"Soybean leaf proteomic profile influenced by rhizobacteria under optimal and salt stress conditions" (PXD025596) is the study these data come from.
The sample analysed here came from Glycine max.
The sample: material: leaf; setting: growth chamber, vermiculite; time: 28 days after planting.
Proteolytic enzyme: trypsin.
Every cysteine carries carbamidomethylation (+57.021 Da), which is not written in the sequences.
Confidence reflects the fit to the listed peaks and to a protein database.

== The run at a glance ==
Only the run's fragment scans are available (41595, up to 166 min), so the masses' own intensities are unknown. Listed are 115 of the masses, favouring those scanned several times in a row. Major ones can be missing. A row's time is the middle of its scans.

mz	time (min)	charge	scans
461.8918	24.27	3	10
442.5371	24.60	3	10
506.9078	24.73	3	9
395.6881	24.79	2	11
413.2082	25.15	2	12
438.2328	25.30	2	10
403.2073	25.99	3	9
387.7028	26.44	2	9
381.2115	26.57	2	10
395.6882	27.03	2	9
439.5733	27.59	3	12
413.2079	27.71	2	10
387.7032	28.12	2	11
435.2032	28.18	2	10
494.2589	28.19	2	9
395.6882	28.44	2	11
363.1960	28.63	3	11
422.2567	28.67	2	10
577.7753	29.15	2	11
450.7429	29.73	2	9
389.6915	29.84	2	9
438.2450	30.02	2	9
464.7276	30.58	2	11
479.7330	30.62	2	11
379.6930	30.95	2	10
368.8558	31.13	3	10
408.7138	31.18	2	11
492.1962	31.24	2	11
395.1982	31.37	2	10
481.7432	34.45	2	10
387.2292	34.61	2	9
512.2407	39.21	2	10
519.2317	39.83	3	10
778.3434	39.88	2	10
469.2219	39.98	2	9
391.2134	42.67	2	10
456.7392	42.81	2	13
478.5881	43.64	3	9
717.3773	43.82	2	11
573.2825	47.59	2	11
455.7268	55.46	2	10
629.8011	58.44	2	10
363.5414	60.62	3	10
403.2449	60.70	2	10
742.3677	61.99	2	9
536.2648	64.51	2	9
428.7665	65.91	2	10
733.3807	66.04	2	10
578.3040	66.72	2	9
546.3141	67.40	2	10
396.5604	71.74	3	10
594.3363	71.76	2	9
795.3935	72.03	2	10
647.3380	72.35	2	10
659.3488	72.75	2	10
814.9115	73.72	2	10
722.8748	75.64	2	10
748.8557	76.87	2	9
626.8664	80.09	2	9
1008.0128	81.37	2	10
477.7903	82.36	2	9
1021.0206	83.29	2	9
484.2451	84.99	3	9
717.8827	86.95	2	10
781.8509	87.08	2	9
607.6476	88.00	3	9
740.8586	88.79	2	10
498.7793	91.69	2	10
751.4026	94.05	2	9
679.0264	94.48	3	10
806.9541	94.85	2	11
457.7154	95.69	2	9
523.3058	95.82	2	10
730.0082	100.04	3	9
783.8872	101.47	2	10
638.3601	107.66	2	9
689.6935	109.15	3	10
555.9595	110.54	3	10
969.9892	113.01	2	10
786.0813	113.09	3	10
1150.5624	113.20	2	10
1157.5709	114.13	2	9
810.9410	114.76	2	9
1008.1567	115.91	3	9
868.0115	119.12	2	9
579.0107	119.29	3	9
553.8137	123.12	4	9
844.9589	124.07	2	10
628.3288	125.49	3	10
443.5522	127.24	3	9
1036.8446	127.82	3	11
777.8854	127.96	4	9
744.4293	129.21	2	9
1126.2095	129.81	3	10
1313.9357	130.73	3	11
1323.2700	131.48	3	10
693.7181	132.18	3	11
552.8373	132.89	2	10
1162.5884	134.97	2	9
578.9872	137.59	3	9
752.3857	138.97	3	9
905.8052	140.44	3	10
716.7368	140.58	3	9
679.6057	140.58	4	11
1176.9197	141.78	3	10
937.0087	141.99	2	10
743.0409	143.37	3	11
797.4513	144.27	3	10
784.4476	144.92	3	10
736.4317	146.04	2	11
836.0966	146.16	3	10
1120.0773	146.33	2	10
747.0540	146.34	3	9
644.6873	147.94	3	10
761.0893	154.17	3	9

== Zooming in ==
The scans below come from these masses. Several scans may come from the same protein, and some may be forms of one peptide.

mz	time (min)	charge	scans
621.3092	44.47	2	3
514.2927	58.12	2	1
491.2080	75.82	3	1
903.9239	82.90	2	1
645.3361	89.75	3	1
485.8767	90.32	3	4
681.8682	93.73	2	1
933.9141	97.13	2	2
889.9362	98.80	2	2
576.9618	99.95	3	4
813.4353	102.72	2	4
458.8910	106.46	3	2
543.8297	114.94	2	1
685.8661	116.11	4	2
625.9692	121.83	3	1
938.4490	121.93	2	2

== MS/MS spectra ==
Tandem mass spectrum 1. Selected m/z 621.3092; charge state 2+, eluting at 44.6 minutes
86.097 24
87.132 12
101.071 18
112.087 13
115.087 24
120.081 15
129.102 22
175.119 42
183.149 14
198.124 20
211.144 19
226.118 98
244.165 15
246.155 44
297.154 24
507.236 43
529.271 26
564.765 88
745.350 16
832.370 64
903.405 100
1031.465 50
Peptide: IPQASSEGPEAR
How sure: 0.99
Marked peaks:
imm. L/I: 86.097
imm. Q: 101.071
imm. R-NH3: 112.087
y1: 175.119
a2: 183.149
internal-PQ-CO: 198.124
b2: 211.144
internal-PQ: 226.118
y2: 246.155
internal-PQA: 297.154
y10-H2O(2+): 507.236
y5: 529.271
y11(2+): 564.765
y7: 745.350
y8: 832.370
y9: 903.405
y10: 1031.465

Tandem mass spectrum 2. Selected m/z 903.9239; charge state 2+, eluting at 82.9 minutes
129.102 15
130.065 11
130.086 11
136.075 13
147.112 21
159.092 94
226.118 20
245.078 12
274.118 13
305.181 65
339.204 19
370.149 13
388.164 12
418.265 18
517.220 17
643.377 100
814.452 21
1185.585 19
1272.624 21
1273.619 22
Peptide: GSWGFSGANEGNPQISAK
How sure: 0.90
Marked peaks:
y1-H2O: 129.102
y1-NH3: 130.086
y1: 147.112
imm. W: 159.092
internal-PQ: 226.118
internal-SW: 274.118
y3: 305.181
internal-PQI: 339.204
b4-H2O: 370.149
b4: 388.164
y4: 418.265
b5-H2O: 517.220
y6: 643.377
y12: 1185.585
y13: 1272.624
y13 13C: 1273.619

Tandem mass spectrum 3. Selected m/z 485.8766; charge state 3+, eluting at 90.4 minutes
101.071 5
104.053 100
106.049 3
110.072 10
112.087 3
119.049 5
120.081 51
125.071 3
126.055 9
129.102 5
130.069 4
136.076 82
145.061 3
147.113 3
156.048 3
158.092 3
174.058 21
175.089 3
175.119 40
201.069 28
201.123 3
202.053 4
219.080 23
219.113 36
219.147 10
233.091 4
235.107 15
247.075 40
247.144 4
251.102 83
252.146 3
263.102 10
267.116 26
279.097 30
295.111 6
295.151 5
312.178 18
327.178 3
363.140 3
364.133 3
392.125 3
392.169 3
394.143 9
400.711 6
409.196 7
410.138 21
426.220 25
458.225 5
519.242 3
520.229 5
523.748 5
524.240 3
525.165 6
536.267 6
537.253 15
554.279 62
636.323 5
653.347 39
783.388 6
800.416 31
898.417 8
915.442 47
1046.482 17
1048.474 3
Peptide: MDYMDFVQNHR
How sure: 0.99
Marked peaks:
imm. Q: 101.071
imm. M: 104.053
imm. H: 110.072
imm. R-NH3: 112.087
imm. F: 120.081
imm. Y: 136.076
y1-NH3: 158.092
y1: 175.119
a2: 219.080
internal-FV-CO: 219.147
internal-DF-CO: 235.107
b2: 247.075
internal-FV: 247.144
internal-DY-CO: 251.102
internal-DF: 263.102
internal-YM-CO: 267.116
internal-DY: 279.097
internal-YM: 295.111
y2-NH3: 295.151
y2: 312.178
y5(2+): 327.178
b3-H2O: 392.125
internal-MDF: 394.143
y6(2+): 400.711
y3-NH3: 409.196
b3: 410.138
y3: 426.220
y7(2+): 458.225
y8(2+): 523.748
internal-DYMD: 525.165
y4-H2O: 536.267
y4-NH3: 537.253
y4: 554.279
y5-NH3: 636.323
y5: 653.347
y6-NH3: 783.388
y6: 800.416
y7-NH3: 898.417
y7: 915.442
y8: 1046.482

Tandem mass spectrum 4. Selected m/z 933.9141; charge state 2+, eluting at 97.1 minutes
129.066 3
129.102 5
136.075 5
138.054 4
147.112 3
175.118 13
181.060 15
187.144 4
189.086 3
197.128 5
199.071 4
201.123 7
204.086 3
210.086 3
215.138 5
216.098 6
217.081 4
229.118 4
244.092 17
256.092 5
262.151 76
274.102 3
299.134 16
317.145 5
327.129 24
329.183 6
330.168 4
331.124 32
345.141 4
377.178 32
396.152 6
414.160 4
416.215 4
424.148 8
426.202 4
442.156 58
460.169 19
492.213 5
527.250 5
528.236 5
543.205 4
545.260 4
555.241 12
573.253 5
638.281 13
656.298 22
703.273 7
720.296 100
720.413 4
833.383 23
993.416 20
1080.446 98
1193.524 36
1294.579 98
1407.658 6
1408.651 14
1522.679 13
Peptide: ESGADITLSCLPMDDSR
How sure: 0.99
Marked peaks:
internal-GA: 129.066
y1: 175.118
internal-IT-CO: 187.144
a2: 189.086
internal-IT-H2O: 197.128
b2-H2O: 199.071
internal-LS: 201.123
internal-IT: 215.138
internal-SGA: 216.098
b2: 217.081
internal-DI: 229.118
internal-GAD: 244.092
b3-H2O: 256.092
y2: 262.151
b3: 274.102
a4: 317.145
b4-H2O: 327.129
internal-DIT: 330.168
internal-SGAD: 331.124
b4: 345.141
y3: 377.178
b5-H2O: 442.156
b5: 460.169
y4: 492.213
a6: 545.260
b6-H2O: 555.241
b6: 573.253
b7-H2O: 656.298
y6-NH3: 703.273
y6: 720.296
y7: 833.383
y8: 993.416
y9: 1080.446
y10: 1193.524
y11: 1294.579
y12: 1407.658
y13: 1522.679

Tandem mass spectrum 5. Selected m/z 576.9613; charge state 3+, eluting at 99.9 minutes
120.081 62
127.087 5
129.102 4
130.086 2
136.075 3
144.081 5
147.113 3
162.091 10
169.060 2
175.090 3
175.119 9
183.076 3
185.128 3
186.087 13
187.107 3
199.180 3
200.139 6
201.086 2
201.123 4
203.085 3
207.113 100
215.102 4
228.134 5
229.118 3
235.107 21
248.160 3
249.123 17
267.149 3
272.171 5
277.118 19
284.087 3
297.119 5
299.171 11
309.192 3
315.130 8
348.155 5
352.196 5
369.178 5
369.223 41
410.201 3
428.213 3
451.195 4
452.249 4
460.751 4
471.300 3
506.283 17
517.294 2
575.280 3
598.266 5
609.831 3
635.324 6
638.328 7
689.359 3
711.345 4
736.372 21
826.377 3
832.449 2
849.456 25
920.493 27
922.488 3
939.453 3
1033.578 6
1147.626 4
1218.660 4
Peptide: SFFEANLALTEHPPR
How sure: 0.99
Marked peaks:
imm. F: 120.081
y1: 175.119
internal-EA-H2O: 183.076
internal-LA: 185.128
internal-AN: 186.087
internal-NL-CO: 200.139
internal-EA: 201.086
a2: 207.113
internal-NL: 228.134
b2: 235.107
internal-FE-CO: 249.123
y2: 272.171
internal-FE: 277.118
internal-EAN-H2O: 297.119
internal-ANL: 299.171
internal-EAN: 315.130
internal-FEA: 348.155
y3-NH3: 352.196
y3: 369.223
internal-EANL: 428.213
y8(2+): 460.751
y4: 506.283
y9(2+): 517.294
y11(2+): 609.831
y5: 635.324
y6: 736.372
y7: 849.456
y8: 920.493
y9: 1033.578
y10: 1147.626
y11: 1218.660

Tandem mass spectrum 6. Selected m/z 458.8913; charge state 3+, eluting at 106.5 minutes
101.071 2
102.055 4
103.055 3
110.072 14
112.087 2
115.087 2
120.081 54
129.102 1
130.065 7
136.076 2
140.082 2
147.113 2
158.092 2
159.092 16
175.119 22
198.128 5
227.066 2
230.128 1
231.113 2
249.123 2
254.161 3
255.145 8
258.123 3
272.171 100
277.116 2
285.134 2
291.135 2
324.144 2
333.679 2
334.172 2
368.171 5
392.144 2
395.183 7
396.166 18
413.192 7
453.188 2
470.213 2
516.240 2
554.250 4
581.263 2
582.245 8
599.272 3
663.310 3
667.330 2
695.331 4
Peptide: QFHWLFEDPR
How sure: 0.99
Marked peaks:
a1: 101.071
imm. E: 102.055
imm. H: 110.072
imm. R-NH3: 112.087
imm. F: 120.081
y1-NH3: 158.092
imm. W: 159.092
y1: 175.119
internal-FE-CO: 249.123
y2-H2O: 254.161
y2-NH3: 255.145
b2-H2O: 258.123
y2: 272.171
internal-FE: 277.116
internal-FH: 285.134
b4-H2O(2+): 291.135
internal-HW: 324.144
internal-FED: 392.144
b3-H2O: 395.183
b3-NH3: 396.166
b3: 413.192
y4: 516.240
b4-H2O: 581.263
b4-NH3: 582.245
b4: 599.272
y5: 663.310
b5-NH3: 695.331

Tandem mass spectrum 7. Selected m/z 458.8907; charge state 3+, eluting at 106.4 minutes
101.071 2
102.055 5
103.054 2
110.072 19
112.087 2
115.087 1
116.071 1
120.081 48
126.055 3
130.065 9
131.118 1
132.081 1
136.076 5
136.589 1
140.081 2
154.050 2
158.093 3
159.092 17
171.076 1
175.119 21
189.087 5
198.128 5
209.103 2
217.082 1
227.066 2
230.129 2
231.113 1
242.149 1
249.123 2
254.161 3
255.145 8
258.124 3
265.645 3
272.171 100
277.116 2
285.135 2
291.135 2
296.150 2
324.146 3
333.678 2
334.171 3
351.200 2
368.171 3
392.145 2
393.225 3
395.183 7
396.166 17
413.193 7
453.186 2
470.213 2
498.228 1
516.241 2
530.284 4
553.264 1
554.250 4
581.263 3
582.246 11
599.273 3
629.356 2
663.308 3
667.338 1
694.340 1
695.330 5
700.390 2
The same precursor as scan 6 and at about the same time. Recurring here: scan 6's b3, b4, y1, y2, y4 and y5.
Peptide: QFHWLFEDPR
How sure: 0.99
Marked peaks:
a1: 101.071
imm. E: 102.055
imm. H: 110.072
imm. R-NH3: 112.087
imm. F: 120.081
y2(2+): 136.589
y1-NH3: 158.093
imm. W: 159.092
y1: 175.119
internal-FE-CO: 249.123
y2-H2O: 254.161
y2-NH3: 255.145
b2-H2O: 258.124
y2: 272.171
internal-FE: 277.116
internal-FH: 285.135
b4-H2O(2+): 291.135
internal-HW-CO: 296.150
internal-HW: 324.146
internal-FED: 392.145
b3-H2O: 395.183
b3-NH3: 396.166
b3: 413.193
y4-H2O: 498.228
y4: 516.241
b4-H2O: 581.263
b4-NH3: 582.246
b4: 599.273
y5: 663.308
b5-H2O: 694.340
b5-NH3: 695.330
Likely also present: SEQAHYLDWAVHAFR (4+, m/z 458.22): b2 217.082, y3 393.225, y4 530.284, y5 629.356, y6 700.390

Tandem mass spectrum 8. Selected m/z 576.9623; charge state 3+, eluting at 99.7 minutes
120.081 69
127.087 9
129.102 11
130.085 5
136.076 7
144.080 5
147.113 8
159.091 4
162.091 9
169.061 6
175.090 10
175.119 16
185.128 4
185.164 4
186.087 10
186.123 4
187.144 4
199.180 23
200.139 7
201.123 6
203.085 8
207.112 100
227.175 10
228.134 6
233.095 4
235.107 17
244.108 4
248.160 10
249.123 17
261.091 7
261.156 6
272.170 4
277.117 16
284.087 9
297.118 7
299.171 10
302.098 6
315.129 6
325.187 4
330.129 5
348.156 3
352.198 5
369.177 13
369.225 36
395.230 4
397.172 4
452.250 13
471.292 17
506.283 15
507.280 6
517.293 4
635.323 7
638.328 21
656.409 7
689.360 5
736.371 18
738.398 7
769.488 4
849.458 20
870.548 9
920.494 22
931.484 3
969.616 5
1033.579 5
Same precursor as scan 5 and at about the same time. The peaks in common include that scan's y3, y4, y5, y6, y7, y8, y9 and y9(2+).
Peptide: SFFEANLALTEHPPR
How sure: 0.99
Marked peaks:
imm. F: 120.081
y1: 175.119
internal-LA: 185.128
internal-AN: 186.087
internal-NL-CO: 200.139
a2: 207.112
internal-NL: 228.134
b2: 235.107
internal-FE-CO: 249.123
y2: 272.170
internal-FE: 277.117
internal-EAN-H2O: 297.118
internal-ANL: 299.171
internal-EAN: 315.129
internal-FEA: 348.156
y3-NH3: 352.198
y3: 369.225
y4: 506.283
y9(2+): 517.293
y5: 635.323
y6: 736.371
y7: 849.458
y8: 920.494
y9: 1033.579

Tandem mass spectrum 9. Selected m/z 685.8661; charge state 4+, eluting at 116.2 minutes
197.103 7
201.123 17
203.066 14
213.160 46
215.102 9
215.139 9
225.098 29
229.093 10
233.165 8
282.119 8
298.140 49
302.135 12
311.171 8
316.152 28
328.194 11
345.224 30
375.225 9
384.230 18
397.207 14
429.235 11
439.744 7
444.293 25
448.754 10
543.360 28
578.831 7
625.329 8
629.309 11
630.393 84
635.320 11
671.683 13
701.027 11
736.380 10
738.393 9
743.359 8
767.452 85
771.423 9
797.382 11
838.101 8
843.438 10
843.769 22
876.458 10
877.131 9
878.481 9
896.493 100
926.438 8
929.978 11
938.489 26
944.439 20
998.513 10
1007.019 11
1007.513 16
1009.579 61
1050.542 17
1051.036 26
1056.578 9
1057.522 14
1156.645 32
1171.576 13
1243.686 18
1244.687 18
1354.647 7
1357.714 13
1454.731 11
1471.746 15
Peptide: IVDSIISHGSFLNNSFIEHSVVGIR
How sure: 0.99
Marked peaks:
internal-SH-CO: 197.103
internal-SI: 201.123
internal-DS: 203.066
b2: 213.160
internal-VD: 215.102
internal-SH: 225.098
internal-NN: 229.093
internal-SHG: 282.119
internal-DSI-H2O: 298.140
internal-VDS: 302.135
internal-DSI: 316.152
y3-NH3: 328.194
y3: 345.224
y7-H2O(2+): 375.225
y7(2+): 384.230
b4-H2O: 397.207
internal-DSII: 429.235
y8-H2O(2+): 439.744
y4: 444.293
y8(2+): 448.754
y5: 543.360
y10(2+): 578.831
y6: 630.393
y18(3+): 671.683
y13(2+): 736.380
y20(3+): 738.393
y7: 767.452
y23(3+): 843.438
y23(3+) 13C: 843.769
y24(3+): 876.458
y8-H2O: 878.481
y8: 896.493
y17-NH3(2+): 929.978
y17(2+): 938.489
y18-NH3(2+): 998.513
y18(2+): 1007.019
y18(2+) 13C: 1007.513
y9: 1009.579
y19(2+): 1050.542
y19(2+) 13C: 1051.036
y10: 1156.645
y11: 1243.686
y11 13C: 1244.687
y12: 1357.714
y13-NH3: 1454.731
y13: 1471.746

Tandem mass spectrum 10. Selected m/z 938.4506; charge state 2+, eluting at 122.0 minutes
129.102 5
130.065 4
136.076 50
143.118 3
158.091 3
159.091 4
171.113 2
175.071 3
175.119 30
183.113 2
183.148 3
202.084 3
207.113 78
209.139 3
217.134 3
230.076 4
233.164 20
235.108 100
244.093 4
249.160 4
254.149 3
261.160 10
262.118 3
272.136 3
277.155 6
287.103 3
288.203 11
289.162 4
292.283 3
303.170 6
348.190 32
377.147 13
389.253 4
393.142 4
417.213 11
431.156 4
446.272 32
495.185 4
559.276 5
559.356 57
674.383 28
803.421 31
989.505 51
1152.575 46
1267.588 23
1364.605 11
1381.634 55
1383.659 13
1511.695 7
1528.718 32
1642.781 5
Peptide: AYLFNDYWEDIGTIR
How sure: 0.99
Marked peaks:
imm. Y: 136.076
internal-IG-CO: 143.118
y1-NH3: 158.091
imm. W: 159.091
internal-IG: 171.113
y1: 175.119
internal-ND-CO: 202.084
a2: 207.113
internal-ND: 230.076
internal-LF-CO: 233.164
b2: 235.108
internal-YL-CO: 249.160
internal-LF: 261.160
internal-FN: 262.118
internal-YL: 277.155
y2: 288.203
b3: 348.190
internal-FND: 377.147
y3: 389.253
internal-NDY: 393.142
internal-WED: 431.156
y4: 446.272
y5: 559.356
y6: 674.383
y7: 803.421
y8: 989.505
y9: 1152.575
y10: 1267.588
y11-NH3: 1364.605
y11: 1381.634
y12-NH3: 1511.695
y12: 1528.718

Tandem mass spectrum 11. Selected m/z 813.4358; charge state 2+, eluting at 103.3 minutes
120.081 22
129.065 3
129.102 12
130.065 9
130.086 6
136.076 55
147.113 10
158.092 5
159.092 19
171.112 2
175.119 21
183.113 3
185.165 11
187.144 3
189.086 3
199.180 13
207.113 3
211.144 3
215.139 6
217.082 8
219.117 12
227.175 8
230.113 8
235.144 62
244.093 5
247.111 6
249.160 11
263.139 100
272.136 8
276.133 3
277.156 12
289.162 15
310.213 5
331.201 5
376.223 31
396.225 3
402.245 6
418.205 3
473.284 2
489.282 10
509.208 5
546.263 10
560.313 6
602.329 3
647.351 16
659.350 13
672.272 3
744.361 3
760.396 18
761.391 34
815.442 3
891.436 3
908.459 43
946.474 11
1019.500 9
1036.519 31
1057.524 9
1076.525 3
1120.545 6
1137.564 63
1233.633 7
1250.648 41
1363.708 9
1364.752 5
Peptide: VYILTQFNSASLNR
How sure: 0.75
Alternative assignments: IYVLTQFNSASLNR (confidence 0.25)
Marked peaks (top candidate):
imm. F: 120.081
imm. Y: 136.076
y1-NH3: 158.092
y1: 175.119
internal-LT-CO: 187.144
internal-IL-CO: 199.180
internal-LT: 215.139
internal-IL: 227.175
internal-TQ: 230.113
a2: 235.144
internal-YI-CO: 249.160
b2: 263.139
y2-NH3: 272.136
internal-QF: 276.133
internal-YI: 277.156
y2: 289.162
b3: 376.223
y3: 402.245
y4: 489.282
y5: 560.313
y6: 647.351
y7-NH3: 744.361
y7: 761.391
y8-NH3: 891.436
y8: 908.459
y9-NH3: 1019.500
y9: 1036.519
y10: 1137.564
y11-NH3: 1233.633
y11: 1250.648

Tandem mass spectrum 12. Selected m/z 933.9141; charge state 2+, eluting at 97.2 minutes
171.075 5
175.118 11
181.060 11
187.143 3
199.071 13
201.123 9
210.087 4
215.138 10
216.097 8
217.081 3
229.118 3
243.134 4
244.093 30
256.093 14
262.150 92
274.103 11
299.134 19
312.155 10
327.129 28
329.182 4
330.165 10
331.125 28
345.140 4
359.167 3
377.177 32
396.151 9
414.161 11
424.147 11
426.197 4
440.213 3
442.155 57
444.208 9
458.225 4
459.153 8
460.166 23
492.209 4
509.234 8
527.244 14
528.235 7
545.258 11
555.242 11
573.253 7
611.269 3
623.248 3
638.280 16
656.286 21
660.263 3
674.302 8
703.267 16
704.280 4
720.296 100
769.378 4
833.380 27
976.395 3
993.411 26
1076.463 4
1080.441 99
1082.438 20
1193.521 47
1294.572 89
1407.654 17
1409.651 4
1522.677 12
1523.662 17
The same precursor as scan 4 and at about the same time. Recurring here: that scan's y6, y7, y8, y9, y10, y11, y12 and y13.
Peptide: ESGADITLSCLPMDDSR
How sure: 0.99
Marked peaks:
y1: 175.118
internal-IT-CO: 187.143
b2-H2O: 199.071
internal-LS: 201.123
internal-IT: 215.138
internal-SGA: 216.097
b2: 217.081
internal-DI: 229.118
internal-GAD: 244.093
b3-H2O: 256.093
y2: 262.150
b3: 274.103
internal-DIT-H2O: 312.155
b4-H2O: 327.129
internal-DIT: 330.165
internal-SGAD: 331.125
b4: 345.140
y3-H2O: 359.167
y3: 377.177
b5-H2O: 442.155
internal-PMDD: 459.153
b5: 460.166
y4: 492.209
a6: 545.258
b6-H2O: 555.242
b6: 573.253
y5: 623.248
b7-H2O: 656.286
b7: 674.302
y6-NH3: 703.267
y6: 720.296
y7: 833.380
y8: 993.411
y9: 1080.441
y10: 1193.521
y11: 1294.572
y12: 1407.654
y13: 1522.677

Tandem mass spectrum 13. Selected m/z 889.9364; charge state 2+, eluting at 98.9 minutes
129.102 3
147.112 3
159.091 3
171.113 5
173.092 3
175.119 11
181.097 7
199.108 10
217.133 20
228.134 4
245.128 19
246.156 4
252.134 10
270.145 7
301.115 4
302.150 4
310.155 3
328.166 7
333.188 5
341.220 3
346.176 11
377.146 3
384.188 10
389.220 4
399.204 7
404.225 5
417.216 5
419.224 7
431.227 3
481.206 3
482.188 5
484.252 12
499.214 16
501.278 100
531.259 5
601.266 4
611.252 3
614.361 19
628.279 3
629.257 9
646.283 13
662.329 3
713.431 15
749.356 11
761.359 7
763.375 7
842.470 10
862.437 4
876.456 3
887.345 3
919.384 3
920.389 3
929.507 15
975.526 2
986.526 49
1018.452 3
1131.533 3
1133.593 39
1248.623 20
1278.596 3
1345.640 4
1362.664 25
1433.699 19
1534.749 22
Peptide: FPTANDFGSEVIPASAR
How sure: 0.99
Marked peaks:
internal-PT-CO: 171.113
internal-TA: 173.092
y1: 175.119
internal-PT-H2O: 181.097
internal-PT: 199.108
a2: 217.133
b2: 245.128
y2: 246.156
internal-PTA-H2O: 252.134
internal-PTA: 270.145
internal-AND: 301.115
b3-H2O: 328.166
y3: 333.188
b3: 346.176
internal-NDF: 377.146
internal-PTAN: 384.188
a4: 389.220
b4-H2O: 399.204
y4: 404.225
b4: 417.216
y5-NH3: 484.252
internal-PTAND: 499.214
y5: 501.278
b5: 531.259
y6: 614.361
b6-NH3: 629.257
b6: 646.283
y7: 713.431
y8: 842.470
y9: 929.507
y10: 986.526
y11: 1133.593
y12: 1248.623
b12: 1278.596
y13-NH3: 1345.640
y13: 1362.664
y14: 1433.699
y15: 1534.749

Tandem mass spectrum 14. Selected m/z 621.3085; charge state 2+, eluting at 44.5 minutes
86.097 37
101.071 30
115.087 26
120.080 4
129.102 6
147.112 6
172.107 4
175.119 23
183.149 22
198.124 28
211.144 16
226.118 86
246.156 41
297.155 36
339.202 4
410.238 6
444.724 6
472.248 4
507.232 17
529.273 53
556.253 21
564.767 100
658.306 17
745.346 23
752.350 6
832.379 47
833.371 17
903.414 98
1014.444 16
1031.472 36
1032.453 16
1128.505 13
The same precursor as scan 1 and at about the same time. Shared peaks include that scan's y1, y2, y5, y7, y8, y9, y10 and y11(2+).
Peptide: IPQASSEGPEAR
How sure: 0.99
Marked peaks:
imm. L/I: 86.097
imm. Q: 101.071
y1: 175.119
a2: 183.149
internal-PQ-CO: 198.124
b2: 211.144
internal-PQ: 226.118
y2: 246.156
internal-PQA: 297.155
b3: 339.202
b4: 410.238
y4: 472.248
y10-H2O(2+): 507.232
y5: 529.273
y11-NH3(2+): 556.253
y11(2+): 564.767
y7: 745.346
b8-H2O: 752.350
y8: 832.379
y9: 903.414
y10-NH3: 1014.444
y10: 1031.472

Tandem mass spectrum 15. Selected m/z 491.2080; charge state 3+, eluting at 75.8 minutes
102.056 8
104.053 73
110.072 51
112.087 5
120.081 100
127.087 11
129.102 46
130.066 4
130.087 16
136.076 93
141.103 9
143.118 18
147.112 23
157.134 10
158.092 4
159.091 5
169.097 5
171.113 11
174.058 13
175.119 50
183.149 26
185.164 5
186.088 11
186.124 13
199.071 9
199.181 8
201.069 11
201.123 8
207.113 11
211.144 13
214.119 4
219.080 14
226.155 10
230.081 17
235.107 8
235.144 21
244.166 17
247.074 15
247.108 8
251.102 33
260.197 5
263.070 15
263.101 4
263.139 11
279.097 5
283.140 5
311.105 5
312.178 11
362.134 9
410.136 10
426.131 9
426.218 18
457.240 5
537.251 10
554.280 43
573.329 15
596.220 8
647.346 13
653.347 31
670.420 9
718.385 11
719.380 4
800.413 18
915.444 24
Compared with scan 3, the neutral mass is about 15.99 Da heavier. Recurring here: scan 3's y1, y2, y3, y4, y5, y6 and y7. Shifted by that mass: that scan's b2 to 263.070, b3 to 426.131.
Peptide: M[+15.9949]DYMDFVQNHR
How sure: 0.65
Alternative assignments: MDYM[+15.9949]DFVQNHR (confidence 0.30)
Marked peaks (top candidate):
imm. M: 104.053
imm. H: 110.072
imm. R-NH3: 112.087
imm. F: 120.081
imm. Y: 136.076
y1-NH3: 158.092
y1: 175.119
b2-CH4SO: 199.071
internal-MD-CO: 219.080
internal-DF-CO: 235.107
internal-MD: 247.074
internal-DY-CO: 251.102
b2: 263.070
internal-DF: 263.101
internal-DY: 279.097
y2: 312.178
b3-CH4SO: 362.134
internal-DYM: 410.136
b3: 426.131
y3: 426.218
y4-NH3: 537.251
y4: 554.280
y5: 653.347
y6: 800.413
y7: 915.444

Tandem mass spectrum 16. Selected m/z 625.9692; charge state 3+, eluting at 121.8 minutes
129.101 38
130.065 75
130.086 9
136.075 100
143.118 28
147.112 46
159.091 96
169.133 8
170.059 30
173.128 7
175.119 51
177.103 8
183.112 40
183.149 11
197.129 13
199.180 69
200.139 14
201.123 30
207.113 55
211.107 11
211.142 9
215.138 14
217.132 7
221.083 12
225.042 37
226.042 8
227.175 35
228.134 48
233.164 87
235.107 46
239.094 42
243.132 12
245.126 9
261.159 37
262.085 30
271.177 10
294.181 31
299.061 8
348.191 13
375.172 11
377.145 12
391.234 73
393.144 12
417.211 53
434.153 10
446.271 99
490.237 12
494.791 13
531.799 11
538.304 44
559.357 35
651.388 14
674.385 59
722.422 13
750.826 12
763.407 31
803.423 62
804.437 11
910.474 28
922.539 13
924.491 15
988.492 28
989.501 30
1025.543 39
The same neutral mass as scan 10, in a different charge state and at about the same time. The peaks in common include scan 10's b2, b3, y1, y4, y5, y6, y7 and y8.
Peptide: AYLFNDYWEDIGTIR
How sure: 0.99
Marked peaks:
imm. Y: 136.075
imm. W: 159.091
y1: 175.119
a2: 207.113
b2: 235.107
y2-NH3: 271.177
b3: 348.191
internal-FND: 377.145
y4: 446.271
y5: 559.357
y6: 674.385
y7: 803.423
y8: 989.501
Likely also present: LLTCIIFPFK (2+, m/z 626.36): y1 147.112, b2 227.175, y2 294.181, y3 391.234, y4 538.304, y5 651.388, y8 1025.543

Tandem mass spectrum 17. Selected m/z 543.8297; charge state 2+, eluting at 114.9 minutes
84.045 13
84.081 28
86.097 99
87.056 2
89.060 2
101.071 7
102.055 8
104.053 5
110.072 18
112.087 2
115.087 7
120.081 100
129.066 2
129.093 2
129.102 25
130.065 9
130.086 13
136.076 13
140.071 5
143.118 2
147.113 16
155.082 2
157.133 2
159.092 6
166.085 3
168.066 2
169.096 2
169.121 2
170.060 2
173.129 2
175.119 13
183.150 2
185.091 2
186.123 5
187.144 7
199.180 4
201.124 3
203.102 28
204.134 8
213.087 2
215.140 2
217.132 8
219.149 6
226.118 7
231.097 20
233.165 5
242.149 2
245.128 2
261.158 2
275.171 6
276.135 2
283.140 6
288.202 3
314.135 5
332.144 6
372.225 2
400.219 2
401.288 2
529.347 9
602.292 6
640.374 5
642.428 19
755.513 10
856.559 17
Peptide: TETLLQLLR
How sure: 0.99
Marked peaks:
imm. E-H2O: 84.045
imm. L/I: 86.097
imm. Q: 101.071
imm. E: 102.055
imm. R-NH3: 112.087
y1: 175.119
a2: 203.102
b2-H2O: 213.087
b2: 231.097
y2: 288.202
b3-H2O: 314.135
b3: 332.144
y3: 401.288
y4: 529.347
y5: 642.428
y6: 755.513
y7: 856.559

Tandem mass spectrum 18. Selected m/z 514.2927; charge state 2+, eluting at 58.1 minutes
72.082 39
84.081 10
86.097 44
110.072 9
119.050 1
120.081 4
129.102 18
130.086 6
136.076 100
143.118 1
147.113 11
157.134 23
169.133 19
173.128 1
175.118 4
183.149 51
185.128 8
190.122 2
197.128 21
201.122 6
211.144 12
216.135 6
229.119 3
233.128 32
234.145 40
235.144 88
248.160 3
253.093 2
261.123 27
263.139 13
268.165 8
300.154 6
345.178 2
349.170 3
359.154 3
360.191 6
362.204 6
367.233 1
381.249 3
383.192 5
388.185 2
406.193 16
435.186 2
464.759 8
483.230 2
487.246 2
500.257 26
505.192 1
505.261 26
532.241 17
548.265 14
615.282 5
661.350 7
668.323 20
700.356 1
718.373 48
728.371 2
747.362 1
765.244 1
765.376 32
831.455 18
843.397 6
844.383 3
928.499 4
Peptide: VPIGIGENTK
How sure: 0.99
Marked peaks:
imm. V: 72.082
imm. K-NH3: 84.081
imm. L/I: 86.097
y1-H2O: 129.102
y1-NH3: 130.086
y1: 147.113
a2: 169.133
b2: 197.128
y2: 248.160
internal-PIG: 268.165
internal-IGE: 300.154
y3-NH3: 345.178
y3: 362.204
b4: 367.233
internal-PIGI: 381.249
y9(2+): 464.759
y5: 548.265
y6: 661.350
y7-H2O: 700.356
y7: 718.373
y8: 831.455
y9: 928.499

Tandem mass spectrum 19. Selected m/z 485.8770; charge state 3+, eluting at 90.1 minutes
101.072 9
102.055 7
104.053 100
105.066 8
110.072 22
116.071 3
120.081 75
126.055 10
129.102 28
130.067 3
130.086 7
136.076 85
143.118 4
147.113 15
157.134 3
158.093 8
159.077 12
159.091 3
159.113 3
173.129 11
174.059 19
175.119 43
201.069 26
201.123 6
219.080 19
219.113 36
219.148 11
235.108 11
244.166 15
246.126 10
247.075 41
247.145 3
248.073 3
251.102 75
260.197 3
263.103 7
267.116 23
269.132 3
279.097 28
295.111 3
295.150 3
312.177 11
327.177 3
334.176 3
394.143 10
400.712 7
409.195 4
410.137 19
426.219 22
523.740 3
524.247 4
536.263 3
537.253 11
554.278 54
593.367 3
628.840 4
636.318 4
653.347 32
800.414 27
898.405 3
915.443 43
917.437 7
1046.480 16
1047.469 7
The same precursor as scan 3 and at about the same time. Shared peaks include scan 3's y4, y5, y5(2+), y6, y6(2+), y7, y8 and y8(2+).
Peptide: MDYMDFVQNHR
How sure: 0.99
Marked peaks:
imm. Q: 101.072
imm. M: 104.053
imm. H: 110.072
imm. F: 120.081
imm. Y: 136.076
y1-NH3: 158.093
y1: 175.119
a2: 219.080
internal-FV-CO: 219.148
internal-DF-CO: 235.108
b2: 247.075
internal-FV: 247.145
internal-DY-CO: 251.102
internal-DF: 263.103
internal-YM-CO: 267.116
y4-NH3(2+): 269.132
internal-DY: 279.097
internal-YM: 295.111
y2-NH3: 295.150
y2: 312.177
y5(2+): 327.177
internal-MDF: 394.143
y6(2+): 400.712
y3-NH3: 409.195
b3: 410.137
y3: 426.219
y8(2+): 523.740
y4-NH3: 537.253
y4: 554.278
y5-NH3: 636.318
y5: 653.347
y6: 800.414
y7-NH3: 898.405
y7: 915.443
y8: 1046.480

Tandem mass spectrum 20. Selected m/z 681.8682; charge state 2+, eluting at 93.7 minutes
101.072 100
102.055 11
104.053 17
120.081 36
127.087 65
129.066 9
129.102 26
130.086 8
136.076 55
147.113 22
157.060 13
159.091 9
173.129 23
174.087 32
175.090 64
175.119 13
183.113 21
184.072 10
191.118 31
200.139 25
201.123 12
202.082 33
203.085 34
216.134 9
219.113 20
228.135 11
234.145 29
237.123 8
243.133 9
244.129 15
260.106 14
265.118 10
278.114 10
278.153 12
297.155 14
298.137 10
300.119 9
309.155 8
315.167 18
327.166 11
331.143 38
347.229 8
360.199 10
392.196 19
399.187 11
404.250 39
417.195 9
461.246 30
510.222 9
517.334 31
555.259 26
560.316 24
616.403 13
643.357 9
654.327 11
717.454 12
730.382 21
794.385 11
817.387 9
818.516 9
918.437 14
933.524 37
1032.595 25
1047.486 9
Peptide: AMQVDTTVLGLSK
How sure: 0.99
Marked peaks:
imm. Q: 101.072
imm. M: 104.053
y1-H2O: 129.102
y1-NH3: 130.086
y1: 147.113
a2: 175.090
b2: 203.085
y2-H2O: 216.134
y2: 234.145
b3: 331.143
y3: 347.229
y4: 404.250
internal-VDTT: 417.195
y5: 517.334
y6: 616.403
y7: 717.454
y9: 933.524
y10: 1032.595
Likely also present: NSLETYVYNMK (2+, m/z 681.32): b2 202.082, y2 278.153, b3 315.167, y3 392.196, y4 555.259, y5 654.327, y6 817.387, y7 918.437, y8 1047.486

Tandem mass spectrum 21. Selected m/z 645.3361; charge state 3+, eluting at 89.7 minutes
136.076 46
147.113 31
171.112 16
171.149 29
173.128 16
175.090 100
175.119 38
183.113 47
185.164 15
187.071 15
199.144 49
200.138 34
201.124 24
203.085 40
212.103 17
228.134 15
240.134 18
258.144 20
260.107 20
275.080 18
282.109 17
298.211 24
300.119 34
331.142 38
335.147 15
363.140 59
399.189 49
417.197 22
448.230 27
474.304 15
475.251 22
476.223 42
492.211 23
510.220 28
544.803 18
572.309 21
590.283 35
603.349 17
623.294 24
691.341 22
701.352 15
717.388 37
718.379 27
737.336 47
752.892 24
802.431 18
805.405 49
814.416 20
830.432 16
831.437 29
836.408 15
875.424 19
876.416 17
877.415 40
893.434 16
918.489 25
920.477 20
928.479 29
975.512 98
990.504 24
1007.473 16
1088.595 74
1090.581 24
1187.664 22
Relative to scan 20, this peptide measures about 571.26 Da heavier. The peaks in common include that scan's b2, b3 and y1. Shifted by that mass: scan 20's y2 to 805.405 (y7 here), y3 to 918.489 (y8 here), y4 to 975.512 (y9 here), y5 to 1088.595 (y10 here), y6 to 1187.664 (y11 here).
Peptide: AMQVDTTVLGLSKDEAQK
How sure: 0.99
Marked peaks:
y1: 147.113
a2: 175.090
b2: 203.085
y2-NH3: 258.144
b3: 331.142
internal-VDTT: 417.197
y4: 475.251
y10(2+): 544.803
y5: 590.283
y6-NH3: 701.352
y6: 718.379
y14(2+): 752.892
y15(2+): 802.431
y7: 805.405
y8: 918.489
y9: 975.512
y10: 1088.595
y11: 1187.664

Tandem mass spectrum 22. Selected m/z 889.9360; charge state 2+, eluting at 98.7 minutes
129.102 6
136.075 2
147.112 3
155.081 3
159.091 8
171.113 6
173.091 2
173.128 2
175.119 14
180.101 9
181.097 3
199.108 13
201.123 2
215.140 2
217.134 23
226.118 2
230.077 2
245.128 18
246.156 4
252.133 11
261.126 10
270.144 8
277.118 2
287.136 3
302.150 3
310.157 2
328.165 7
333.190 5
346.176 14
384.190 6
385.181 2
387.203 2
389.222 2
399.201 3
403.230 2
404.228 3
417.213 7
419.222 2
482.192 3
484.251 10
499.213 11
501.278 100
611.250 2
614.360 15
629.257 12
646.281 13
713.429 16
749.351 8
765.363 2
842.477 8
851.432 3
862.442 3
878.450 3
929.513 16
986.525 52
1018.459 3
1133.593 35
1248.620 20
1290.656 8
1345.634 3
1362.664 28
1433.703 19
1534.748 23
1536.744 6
The same precursor as scan 13 and at about the same time. Shared peaks include scan 13's y7, y8, y10, y11, y12, y13, y14 and y15.
Peptide: FPTANDFGSEVIPASAR
How sure: 0.99
Marked peaks:
internal-TA-H2O: 155.081
internal-PT-CO: 171.113
internal-TA: 173.091
y1: 175.119
internal-PT-H2O: 181.097
internal-PT: 199.108
a2: 217.134
internal-ND: 230.077
b2: 245.128
y2: 246.156
internal-PTA-H2O: 252.133
internal-PTA: 270.144
internal-TAN: 287.136
b3-H2O: 328.165
y3: 333.190
b3: 346.176
internal-PTAN: 384.190
b4-H2O: 399.201
y4: 404.228
b4: 417.213
y5-NH3: 484.251
internal-PTAND: 499.213
y5: 501.278
y6: 614.360
b6-NH3: 629.257
b6: 646.281
y7: 713.429
y8: 842.477
y10: 986.525
y11: 1133.593
y12: 1248.620
y13-NH3: 1345.634
y13: 1362.664
y14: 1433.703
y15: 1534.748

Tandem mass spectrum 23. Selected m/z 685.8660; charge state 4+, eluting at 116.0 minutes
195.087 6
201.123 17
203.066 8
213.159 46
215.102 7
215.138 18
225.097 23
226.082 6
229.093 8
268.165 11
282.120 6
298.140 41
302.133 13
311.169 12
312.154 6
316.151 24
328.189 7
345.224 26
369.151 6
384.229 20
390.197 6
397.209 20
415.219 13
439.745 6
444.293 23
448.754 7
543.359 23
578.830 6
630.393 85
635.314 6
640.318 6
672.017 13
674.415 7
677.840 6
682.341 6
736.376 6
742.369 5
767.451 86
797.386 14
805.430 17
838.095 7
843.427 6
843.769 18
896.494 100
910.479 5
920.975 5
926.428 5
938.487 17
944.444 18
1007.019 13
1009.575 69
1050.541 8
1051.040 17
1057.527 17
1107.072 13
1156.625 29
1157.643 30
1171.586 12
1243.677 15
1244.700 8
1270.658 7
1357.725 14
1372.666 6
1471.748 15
Same precursor as scan 9 and at about the same time. Shared peaks include scan 9's y11, y12, y13, y13(2+), y17(2+), y18(2+), y19(2+) and y23(3+).
Peptide: IVDSIISHGSFLNNSFIEHSVVGIR
How sure: 0.99
Marked peaks:
internal-HG: 195.087
internal-SI: 201.123
internal-DS: 203.066
b2: 213.159
internal-VD: 215.102
internal-SH: 225.097
internal-NN: 229.093
internal-SHG: 282.120
internal-DSI-H2O: 298.140
internal-VDS: 302.133
internal-DSI: 316.151
b3: 328.189
y3: 345.224
internal-SHGS: 369.151
y7(2+): 384.229
b4-H2O: 397.209
b4: 415.219
y8-H2O(2+): 439.745
y4: 444.293
y8(2+): 448.754
y5: 543.359
y10(2+): 578.830
y6: 630.393
y13(2+): 736.376
y7: 767.451
y23(3+): 843.427
y8: 896.494
y17(2+): 938.487
y18(2+): 1007.019
y9: 1009.575
y19(2+): 1050.541
y19(2+) 13C: 1051.040
y20(2+): 1107.072
y11: 1243.677
y12: 1357.725
y13: 1471.748

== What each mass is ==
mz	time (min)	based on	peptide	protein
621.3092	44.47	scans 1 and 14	IPQASSEGPEAR	Rieske domain-containing protein (I1LKY8)
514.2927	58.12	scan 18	VPIGIGENTK	Glucose-1-phosphate adenylyltransferase (A0A0R0F6M9)
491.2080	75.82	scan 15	M[+15.9949]DYMDFVQNHR (site uncertain)	Glucose-1-phosphate adenylyltransferase (A0A0R0F6M9)
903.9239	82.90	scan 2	GSWGFSGANEGNPQISAK	Rieske domain-containing protein (I1LKY8)
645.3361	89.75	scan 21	AMQVDTTVLGLSKDEAQK	Glucose-1-phosphate adenylyltransferase (A0A0R0F6M9)
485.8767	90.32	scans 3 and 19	MDYMDFVQNHR	Glucose-1-phosphate adenylyltransferase (A0A0R0F6M9)
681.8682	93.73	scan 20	AMQVDTTVLGLSK	Glucose-1-phosphate adenylyltransferase (A0A0R0F6M9)
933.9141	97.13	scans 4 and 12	ESGADITLSCLPMDDSR	Glucose-1-phosphate adenylyltransferase (A0A0R0F6M9)
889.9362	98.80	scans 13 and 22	FPTANDFGSEVIPASAR	Glucose-1-phosphate adenylyltransferase (A0A0R0F6M9)
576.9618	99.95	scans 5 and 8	SFFEANLALTEHPPR	Glucose-1-phosphate adenylyltransferase (A0A0R0F6M9)
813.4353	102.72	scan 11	VYILTQFNSASLNR (uncertain)	Glucose-1-phosphate adenylyltransferase (A0A0R0F6M9), if the peptide is right
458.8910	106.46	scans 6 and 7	QFHWLFEDPR	Glucose-1-phosphate adenylyltransferase (A0A0R0F6M9)
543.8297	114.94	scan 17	TETLLQLLR	a variant or close relative of Glucose-1-phosphate adenylyltransferase (A0A0R0F6M9)
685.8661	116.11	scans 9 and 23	IVDSIISHGSFLNNSFIEHSVVGIR	Glucose-1-phosphate adenylyltransferase (A0A0R0F6M9)
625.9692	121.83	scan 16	AYLFNDYWEDIGTIR	Glucose-1-phosphate adenylyltransferase (A0A0R0F6M9)
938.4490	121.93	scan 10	AYLFNDYWEDIGTIR	Glucose-1-phosphate adenylyltransferase (A0A0R0F6M9)

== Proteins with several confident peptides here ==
- Scans 1, 2 and 14: 2 peptides of Rieske domain-containing protein (LOC100812162, I1LKY8). These scans cover residues 177-188 and 289-306 of its 545 residues.
- Scans 3, 4, 5, 6, 7, 8, 9, 10, 12, 13, 15, 16, 17, 18, 19, 20, 21, 22 and 23: 11 peptides of Glucose-1-phosphate adenylyltransferase (LOC100792088, A0A0R0F6M9) or of its close relatives. Scan 11 may belong here too.